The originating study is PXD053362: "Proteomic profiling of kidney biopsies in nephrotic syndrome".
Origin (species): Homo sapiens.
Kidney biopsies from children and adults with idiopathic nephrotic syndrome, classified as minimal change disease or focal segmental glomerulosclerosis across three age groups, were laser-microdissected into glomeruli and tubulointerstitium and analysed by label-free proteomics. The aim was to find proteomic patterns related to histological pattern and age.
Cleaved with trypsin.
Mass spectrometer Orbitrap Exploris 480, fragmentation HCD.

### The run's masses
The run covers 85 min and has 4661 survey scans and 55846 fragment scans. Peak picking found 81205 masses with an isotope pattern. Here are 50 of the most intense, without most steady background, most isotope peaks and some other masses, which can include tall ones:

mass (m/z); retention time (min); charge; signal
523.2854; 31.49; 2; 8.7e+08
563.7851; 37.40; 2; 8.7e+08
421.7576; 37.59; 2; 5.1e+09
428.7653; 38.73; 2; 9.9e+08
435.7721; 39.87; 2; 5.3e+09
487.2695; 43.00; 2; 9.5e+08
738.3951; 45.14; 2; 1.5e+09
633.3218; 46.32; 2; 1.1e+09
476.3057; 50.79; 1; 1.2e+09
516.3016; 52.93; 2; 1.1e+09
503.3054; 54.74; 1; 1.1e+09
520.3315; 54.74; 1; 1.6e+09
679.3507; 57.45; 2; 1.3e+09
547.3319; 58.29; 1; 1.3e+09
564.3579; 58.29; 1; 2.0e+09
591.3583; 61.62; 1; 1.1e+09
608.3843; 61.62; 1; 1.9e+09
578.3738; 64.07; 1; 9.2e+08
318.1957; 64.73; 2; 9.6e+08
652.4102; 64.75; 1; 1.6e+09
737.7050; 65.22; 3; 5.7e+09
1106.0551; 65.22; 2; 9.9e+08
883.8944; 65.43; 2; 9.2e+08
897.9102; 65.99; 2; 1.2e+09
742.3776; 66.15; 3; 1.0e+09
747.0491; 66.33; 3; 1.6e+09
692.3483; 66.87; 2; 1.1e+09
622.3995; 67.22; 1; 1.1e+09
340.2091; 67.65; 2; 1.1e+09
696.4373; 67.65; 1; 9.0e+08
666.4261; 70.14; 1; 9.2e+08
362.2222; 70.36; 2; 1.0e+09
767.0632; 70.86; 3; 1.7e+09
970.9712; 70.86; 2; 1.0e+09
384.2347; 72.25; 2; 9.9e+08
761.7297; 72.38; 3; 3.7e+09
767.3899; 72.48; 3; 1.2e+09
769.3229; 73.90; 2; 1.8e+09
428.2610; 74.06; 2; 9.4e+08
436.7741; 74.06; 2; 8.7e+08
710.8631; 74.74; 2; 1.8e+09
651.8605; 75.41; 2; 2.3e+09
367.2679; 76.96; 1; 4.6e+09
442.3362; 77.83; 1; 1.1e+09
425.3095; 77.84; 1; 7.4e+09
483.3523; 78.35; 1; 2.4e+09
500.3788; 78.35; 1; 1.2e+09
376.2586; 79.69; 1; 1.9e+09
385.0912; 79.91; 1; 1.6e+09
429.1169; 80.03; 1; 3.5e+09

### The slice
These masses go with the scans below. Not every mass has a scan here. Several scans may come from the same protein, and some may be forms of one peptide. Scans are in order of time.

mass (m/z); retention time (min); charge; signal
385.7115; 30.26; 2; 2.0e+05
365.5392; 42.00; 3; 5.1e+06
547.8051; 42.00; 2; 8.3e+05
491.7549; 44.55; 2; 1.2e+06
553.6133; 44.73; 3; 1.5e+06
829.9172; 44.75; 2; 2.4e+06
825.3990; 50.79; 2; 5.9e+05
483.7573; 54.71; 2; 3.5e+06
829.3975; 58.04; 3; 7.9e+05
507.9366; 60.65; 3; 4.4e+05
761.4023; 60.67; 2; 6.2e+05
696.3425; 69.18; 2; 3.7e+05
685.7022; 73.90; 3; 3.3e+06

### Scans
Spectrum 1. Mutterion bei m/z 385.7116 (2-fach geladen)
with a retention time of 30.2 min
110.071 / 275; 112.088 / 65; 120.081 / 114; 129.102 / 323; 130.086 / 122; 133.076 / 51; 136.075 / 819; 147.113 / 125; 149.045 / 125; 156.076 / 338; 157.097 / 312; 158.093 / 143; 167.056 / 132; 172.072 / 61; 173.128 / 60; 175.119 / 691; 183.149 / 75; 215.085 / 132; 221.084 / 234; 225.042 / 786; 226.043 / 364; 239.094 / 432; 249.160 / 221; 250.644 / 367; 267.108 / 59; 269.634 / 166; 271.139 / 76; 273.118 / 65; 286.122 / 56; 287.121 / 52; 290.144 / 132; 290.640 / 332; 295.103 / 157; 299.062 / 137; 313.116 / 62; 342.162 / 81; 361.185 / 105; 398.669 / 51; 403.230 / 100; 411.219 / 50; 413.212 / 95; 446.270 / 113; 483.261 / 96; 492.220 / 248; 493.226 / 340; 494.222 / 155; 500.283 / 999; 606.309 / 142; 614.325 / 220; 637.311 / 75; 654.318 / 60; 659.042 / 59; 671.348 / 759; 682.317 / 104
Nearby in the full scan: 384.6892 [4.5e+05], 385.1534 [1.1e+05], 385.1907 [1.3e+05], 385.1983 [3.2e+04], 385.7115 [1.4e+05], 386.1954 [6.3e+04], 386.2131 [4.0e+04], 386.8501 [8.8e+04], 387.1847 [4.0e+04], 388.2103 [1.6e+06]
Proposed sequence: VGNPLDR, probability 98%
Assigned peaks: 175.119 y1, 290.144 y2, 403.230 y3, 500.283 y4, 250.644 y4(2+), 614.325 y5, 671.348 y6, 157.097 b2, 271.139 b3, 158.093 y1-NH3, 273.118 y2-NH3, 483.261 y4-NH3, 654.318 y6-NH3, 129.102 a2, 112.088 Imm-R-NH3

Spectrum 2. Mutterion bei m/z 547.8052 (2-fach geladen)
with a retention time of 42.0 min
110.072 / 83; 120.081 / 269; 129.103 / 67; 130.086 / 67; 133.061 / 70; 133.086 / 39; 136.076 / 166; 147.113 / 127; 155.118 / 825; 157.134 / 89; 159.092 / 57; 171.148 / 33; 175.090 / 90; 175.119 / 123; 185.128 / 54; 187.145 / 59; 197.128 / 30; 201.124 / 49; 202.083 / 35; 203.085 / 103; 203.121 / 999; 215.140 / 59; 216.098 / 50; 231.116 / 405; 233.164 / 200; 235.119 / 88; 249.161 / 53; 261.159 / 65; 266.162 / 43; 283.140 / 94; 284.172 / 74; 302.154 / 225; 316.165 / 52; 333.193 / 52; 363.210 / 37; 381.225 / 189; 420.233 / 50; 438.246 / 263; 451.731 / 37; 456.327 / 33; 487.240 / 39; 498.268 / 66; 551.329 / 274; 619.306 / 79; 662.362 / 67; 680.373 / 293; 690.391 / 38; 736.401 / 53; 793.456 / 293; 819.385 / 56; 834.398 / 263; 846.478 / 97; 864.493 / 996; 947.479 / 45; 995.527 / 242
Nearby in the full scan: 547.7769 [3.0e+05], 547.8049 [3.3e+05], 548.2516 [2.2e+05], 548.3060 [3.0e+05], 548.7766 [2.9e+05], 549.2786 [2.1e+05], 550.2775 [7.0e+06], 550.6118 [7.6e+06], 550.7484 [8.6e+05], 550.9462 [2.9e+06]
Proposed sequence: VMALELGPHK, probability 99%
Assigned peaks: 147.113 y1, 284.172 y2, 381.225 y3, 438.246 y4, 551.329 y5, 680.373 y6, 793.456 y7, 864.493 y8, 995.527 y9, 498.268 y9(2+), 231.116 b2, 302.154 b3, 129.103 y1-H2O, 130.086 y1-NH3, 266.162 y2-H2O, 420.233 y4-H2O, 662.362 y6-H2O, 846.478 y8-H2O, 203.121 a2, 157.134 AL-CO internal, 175.090 MA-CO internal, 185.128 AL internal, 203.085 MA internal, 235.119 PH internal, 110.072 Imm-H

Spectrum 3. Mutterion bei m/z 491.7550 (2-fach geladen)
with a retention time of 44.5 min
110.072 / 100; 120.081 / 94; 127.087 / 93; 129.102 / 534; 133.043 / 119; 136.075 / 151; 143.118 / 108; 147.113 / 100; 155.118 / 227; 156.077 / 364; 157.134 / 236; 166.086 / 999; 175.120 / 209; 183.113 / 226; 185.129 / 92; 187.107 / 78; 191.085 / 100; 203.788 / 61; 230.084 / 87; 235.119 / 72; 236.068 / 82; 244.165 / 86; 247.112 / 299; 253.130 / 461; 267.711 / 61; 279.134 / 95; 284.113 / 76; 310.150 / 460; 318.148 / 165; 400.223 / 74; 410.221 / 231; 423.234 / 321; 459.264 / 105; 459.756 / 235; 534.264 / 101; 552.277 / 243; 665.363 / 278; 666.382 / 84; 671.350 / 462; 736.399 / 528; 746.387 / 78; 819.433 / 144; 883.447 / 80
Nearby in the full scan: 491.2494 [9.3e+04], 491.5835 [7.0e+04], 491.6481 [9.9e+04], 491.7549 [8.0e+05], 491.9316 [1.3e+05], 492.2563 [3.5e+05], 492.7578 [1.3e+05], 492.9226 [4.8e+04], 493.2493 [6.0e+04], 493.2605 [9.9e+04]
Proposed sequence: VM(ox)ALELGPH, probability 99%
Assigned peaks: 156.077 y1, 253.130 y2, 310.150 y3, 423.234 y4, 552.277 y5, 665.363 y6, 736.399 y7, 247.112 b2, 318.148 b3, 235.119 y2-H2O, 534.264 y5-H2O, 819.433 y8-CH4SO, 183.113 b2-CH4SO, 666.382 b7-CH4SO, 459.756 p-CH4SO(2+), 110.072 Imm-H

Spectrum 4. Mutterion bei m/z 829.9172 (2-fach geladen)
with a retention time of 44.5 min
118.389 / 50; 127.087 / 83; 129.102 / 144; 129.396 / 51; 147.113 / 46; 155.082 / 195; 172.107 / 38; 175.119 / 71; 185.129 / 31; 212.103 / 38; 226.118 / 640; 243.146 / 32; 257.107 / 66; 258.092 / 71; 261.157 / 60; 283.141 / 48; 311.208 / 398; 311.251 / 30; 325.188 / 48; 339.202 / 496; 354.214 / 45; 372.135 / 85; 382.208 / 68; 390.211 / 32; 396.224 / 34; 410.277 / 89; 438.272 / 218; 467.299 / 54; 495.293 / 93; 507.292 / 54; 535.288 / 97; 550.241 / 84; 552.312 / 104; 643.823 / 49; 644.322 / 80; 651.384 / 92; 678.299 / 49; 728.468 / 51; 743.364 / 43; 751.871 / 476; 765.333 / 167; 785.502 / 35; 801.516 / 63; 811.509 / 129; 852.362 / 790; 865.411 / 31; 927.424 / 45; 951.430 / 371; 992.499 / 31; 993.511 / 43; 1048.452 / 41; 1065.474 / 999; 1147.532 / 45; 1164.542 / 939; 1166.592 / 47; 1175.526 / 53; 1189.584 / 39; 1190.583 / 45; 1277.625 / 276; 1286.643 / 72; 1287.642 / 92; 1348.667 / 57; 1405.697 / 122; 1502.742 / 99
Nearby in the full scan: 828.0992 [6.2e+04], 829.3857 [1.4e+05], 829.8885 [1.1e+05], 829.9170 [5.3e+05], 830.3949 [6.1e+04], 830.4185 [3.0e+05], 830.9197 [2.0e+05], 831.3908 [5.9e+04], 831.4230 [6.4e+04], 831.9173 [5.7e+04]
Proposed sequence: GVPGAIVNVSSQC(cam)SQR, probability 99%
Assigned peaks: 175.119 y1, 390.211 y3, 550.241 y4, 678.299 y5, 765.333 y6, 852.362 y7, 951.430 y8, 1065.474 y9, 1164.542 y10, 1277.625 y11, 1348.667 y12, 1405.697 y13, 1502.742 y14, 751.871 y14(2+), 382.208 b5, 495.293 b6, 1048.452 y9-NH3, 743.364 y14-NH3(2+), 129.102 a2, 354.214 a5, 467.299 a6, 127.087 PG-CO internal, 155.082 PG internal, 185.129 AI internal, 226.118 PGA internal, 325.188 VPGA internal, 339.202 PGAI internal, 438.272 PGAIV internal, 552.312 PGAIVN internal

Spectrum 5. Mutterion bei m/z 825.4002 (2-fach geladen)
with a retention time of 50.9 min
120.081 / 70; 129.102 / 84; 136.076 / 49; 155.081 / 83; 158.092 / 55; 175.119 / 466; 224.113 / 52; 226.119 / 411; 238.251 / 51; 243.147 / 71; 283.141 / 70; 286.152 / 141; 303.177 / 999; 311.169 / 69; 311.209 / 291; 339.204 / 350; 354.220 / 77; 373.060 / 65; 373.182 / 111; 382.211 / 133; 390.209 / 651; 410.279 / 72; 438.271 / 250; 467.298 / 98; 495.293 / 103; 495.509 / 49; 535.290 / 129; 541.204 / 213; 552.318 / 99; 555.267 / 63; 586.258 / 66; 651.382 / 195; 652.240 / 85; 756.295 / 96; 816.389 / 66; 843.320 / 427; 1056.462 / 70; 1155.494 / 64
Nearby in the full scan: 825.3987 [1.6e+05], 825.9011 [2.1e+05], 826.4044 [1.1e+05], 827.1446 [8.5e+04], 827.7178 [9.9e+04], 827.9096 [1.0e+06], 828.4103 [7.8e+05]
Compared with scan 4, the neutral mass is about 9.03 Da lighter. The peaks in common include scan 4's b5, b6, y1 and y3. Moved by the same mass: that scan's y4 to 541.204, y6 to 756.295, y7 to 843.320.
Proposed sequence: GVPGAIVNVSSQC(triox)SQR, probability 90%
Assigned peaks: 175.119 y1, 303.177 y2, 390.209 y3, 541.204 y4, 756.295 y6, 843.320 y7, 311.169 b4, 382.211 b5, 495.293 b6, 158.092 y1-NH3, 286.152 y2-NH3, 373.182 y3-NH3, 652.240 y5-NH3, 129.102 a2, 467.298 a6, 816.389 p-H2O(2+), 155.081 PG internal, 226.119 PGA internal, 339.204 PGAI internal, 438.271 PGAIV internal, 552.318 PGAIVN internal

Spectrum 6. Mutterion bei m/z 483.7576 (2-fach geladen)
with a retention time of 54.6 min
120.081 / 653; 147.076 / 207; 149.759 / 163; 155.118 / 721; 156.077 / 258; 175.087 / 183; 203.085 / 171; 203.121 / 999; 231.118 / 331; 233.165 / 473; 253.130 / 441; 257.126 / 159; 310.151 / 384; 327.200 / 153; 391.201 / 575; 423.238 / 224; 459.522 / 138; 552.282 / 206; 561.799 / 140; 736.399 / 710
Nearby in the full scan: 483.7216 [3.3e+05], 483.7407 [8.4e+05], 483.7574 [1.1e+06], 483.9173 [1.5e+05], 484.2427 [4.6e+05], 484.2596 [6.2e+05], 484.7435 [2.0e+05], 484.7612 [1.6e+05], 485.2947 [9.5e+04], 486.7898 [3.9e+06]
Relative to scan 3, this peptide measures about 15.99 Da lighter. Shared peaks include scan 3's y1, y2, y3, y4, y5 and y7. Shifted by that mass: scan 3's b2 to 231.118.
Proposed sequence: VMALELGPH, probability 99%
Assigned peaks: 156.077 y1, 253.130 y2, 310.151 y3, 423.238 y4, 552.282 y5, 736.399 y7, 231.118 b2, 203.121 a2, 203.085 MA internal

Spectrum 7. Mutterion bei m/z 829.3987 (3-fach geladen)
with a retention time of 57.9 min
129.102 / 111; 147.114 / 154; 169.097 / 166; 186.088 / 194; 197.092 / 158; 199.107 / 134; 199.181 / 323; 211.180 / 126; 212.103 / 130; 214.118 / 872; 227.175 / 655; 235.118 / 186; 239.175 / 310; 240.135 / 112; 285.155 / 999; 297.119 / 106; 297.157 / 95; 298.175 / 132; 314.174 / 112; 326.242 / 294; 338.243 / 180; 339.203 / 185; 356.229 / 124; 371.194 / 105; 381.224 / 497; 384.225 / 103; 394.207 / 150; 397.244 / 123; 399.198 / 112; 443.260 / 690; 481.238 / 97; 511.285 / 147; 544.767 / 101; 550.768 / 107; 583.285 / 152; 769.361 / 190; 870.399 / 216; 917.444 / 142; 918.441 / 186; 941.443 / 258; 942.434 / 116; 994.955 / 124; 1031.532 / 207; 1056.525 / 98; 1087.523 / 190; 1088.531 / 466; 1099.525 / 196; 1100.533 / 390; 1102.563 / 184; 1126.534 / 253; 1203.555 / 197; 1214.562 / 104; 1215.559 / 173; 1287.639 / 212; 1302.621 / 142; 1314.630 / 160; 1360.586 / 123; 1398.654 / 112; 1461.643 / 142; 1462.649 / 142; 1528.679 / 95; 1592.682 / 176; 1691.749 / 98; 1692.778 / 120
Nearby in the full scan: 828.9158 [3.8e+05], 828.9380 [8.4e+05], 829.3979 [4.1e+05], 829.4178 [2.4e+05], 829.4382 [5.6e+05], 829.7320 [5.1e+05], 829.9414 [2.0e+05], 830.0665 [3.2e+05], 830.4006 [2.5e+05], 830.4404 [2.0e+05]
Proposed sequence: VNAVNPTVVMTSM(ox)GQATWSDPHK, probability 99%
Assigned peaks: 147.114 y1, 381.224 y3, 583.285 y5, 769.361 y6, 870.399 y7, 941.443 y8, 1126.534 y10, 1360.586 y12, 1461.643 y13, 1592.682 y14, 1691.749 y15, 994.955 y18(2+), 214.118 b2, 285.155 b3, 384.225 b4, 129.102 y1-H2O, 1528.679 y14-CH4SO, 197.092 b2-NH3, 481.238 b5-NH3, 356.229 a4, 298.175 PTV internal, 397.244 PTVV internal, 399.198 NAVN internal, 1462.649 y13 13C

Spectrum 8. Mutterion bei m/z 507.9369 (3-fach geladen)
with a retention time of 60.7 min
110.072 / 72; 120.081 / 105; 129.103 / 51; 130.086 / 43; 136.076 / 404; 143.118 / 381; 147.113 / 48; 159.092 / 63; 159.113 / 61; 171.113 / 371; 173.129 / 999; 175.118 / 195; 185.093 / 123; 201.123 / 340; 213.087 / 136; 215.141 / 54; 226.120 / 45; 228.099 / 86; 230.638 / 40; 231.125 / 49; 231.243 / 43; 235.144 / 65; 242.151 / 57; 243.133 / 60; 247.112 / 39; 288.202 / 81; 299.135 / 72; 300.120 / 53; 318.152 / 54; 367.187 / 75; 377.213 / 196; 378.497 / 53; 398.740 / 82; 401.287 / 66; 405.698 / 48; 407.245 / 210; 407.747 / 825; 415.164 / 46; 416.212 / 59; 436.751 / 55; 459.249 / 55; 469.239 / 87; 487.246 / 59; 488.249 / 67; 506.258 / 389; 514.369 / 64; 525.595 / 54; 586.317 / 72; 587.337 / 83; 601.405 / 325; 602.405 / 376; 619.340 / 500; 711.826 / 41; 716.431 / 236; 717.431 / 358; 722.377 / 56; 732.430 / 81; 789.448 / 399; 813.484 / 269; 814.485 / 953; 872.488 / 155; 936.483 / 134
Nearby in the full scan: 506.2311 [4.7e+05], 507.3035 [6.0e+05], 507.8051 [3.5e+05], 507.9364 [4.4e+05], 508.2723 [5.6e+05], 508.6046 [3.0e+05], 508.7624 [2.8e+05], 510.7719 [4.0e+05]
Proposed sequence: VAASSAVM(ox)GLIETTR, probability 99%
Assigned peaks: 175.118 y1, 377.213 y3, 506.258 y4, 619.340 y5, 732.430 y6, 789.448 y7, 936.483 y8, 171.113 b2, 242.151 b3, 416.212 b5, 487.246 b6, 586.317 b7, 488.249 y4-H2O, 872.488 y8-CH4SO, 469.239 b6-H2O, 143.118 a2

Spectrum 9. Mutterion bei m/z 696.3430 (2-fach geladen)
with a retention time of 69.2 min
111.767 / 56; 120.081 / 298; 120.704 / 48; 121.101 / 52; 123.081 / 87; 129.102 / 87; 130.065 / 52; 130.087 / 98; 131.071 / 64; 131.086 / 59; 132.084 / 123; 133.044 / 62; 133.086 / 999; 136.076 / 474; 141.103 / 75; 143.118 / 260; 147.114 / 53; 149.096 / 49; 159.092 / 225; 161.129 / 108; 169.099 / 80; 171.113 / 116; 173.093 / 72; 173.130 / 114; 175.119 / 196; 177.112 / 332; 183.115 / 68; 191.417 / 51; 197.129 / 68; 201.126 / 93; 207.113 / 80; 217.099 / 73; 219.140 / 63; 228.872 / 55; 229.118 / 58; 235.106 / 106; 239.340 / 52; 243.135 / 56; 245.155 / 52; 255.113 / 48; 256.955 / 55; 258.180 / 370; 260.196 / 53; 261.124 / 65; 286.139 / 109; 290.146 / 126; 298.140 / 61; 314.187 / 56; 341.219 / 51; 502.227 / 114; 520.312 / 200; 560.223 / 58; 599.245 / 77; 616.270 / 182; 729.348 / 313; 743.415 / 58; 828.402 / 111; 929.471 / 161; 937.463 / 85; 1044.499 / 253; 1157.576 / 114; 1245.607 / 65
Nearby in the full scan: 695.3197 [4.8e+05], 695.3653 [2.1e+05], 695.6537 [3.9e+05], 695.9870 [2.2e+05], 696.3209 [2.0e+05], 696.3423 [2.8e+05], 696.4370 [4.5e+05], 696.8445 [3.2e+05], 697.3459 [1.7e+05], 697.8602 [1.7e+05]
Proposed sequence: FSLDTVINPDDR, probability 99%
Assigned peaks: 175.119 y1, 290.146 y2, 502.227 y4, 616.270 y5, 729.348 y6, 929.471 y8, 1044.499 y9, 1157.576 y10, 235.106 b2, 599.245 y5-NH3, 217.099 b2-H2O, 207.113 a2, 120.081 Imm-F

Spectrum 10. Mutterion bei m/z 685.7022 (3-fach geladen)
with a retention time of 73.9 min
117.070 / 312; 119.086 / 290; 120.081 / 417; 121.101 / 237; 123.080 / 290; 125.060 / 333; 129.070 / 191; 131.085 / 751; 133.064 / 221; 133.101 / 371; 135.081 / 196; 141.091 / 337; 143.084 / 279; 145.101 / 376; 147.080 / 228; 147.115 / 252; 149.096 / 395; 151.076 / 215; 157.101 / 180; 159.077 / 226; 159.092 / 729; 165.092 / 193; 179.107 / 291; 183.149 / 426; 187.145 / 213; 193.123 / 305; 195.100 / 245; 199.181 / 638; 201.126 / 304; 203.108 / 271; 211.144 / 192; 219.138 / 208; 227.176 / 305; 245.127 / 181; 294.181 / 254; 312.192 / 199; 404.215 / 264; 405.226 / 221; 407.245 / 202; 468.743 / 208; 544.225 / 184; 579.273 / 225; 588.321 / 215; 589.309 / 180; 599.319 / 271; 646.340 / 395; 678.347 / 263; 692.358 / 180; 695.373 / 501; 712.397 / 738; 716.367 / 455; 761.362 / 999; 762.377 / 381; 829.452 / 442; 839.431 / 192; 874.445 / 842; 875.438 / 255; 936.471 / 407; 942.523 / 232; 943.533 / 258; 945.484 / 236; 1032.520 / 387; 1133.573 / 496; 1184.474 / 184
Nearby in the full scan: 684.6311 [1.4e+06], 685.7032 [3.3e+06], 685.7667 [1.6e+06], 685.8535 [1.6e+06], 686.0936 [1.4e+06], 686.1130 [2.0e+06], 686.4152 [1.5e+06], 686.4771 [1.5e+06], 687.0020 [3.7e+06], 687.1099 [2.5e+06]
Proposed sequence: ILNNSGLPITSAIDLEDAAK, probability 99%
Assigned peaks: 147.115 y1, 404.215 y4, 646.340 y6, 761.362 y7, 874.445 y8, 945.484 y9, 1032.520 y10, 1133.573 y11, 227.176 b2, 599.319 b6, 712.397 b7, 201.126 y2-NH3, 695.373 b7-NH3, 199.181 a2, 294.181 PIT-H2O internal, 312.192 PIT internal

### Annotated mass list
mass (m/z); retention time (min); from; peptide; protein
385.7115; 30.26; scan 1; VGNPLDR; ALDH1L1 (or a close relative)
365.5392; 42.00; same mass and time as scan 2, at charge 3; VMALELGPHK; DCXR
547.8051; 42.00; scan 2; VMALELGPHK; DCXR
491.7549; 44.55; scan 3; VM(ox)ALELGPH; DCXR
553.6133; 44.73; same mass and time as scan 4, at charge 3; GVPGAIVNVSSQC(cam)SQR; DCXR
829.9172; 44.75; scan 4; GVPGAIVNVSSQC(cam)SQR; DCXR
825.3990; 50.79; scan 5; GVPGAIVNVSSQC(triox)SQR; DCXR
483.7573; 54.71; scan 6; VMALELGPH; DCXR
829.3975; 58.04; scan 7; VNAVNPTVVMTSM(ox)GQATWSDPHK; DCXR
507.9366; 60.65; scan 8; VAASSAVM(ox)GLIETTR; ECHDC2
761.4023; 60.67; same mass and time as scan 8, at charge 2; VAASSAVM(ox)GLIETTR; ECHDC2
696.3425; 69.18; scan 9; FSLDTVINPDDR; ISCA2
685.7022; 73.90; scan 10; ILNNSGLPITSAIDLEDAAK; SUCLG2

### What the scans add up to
- Scans 2, 3, 4, 5, 6 and 7: 4 peptides of L-xylulose reductase (DCXR, Q7Z4W1). These scans cover residues 126-141, 162-171 and 174-196 of its 244 residues.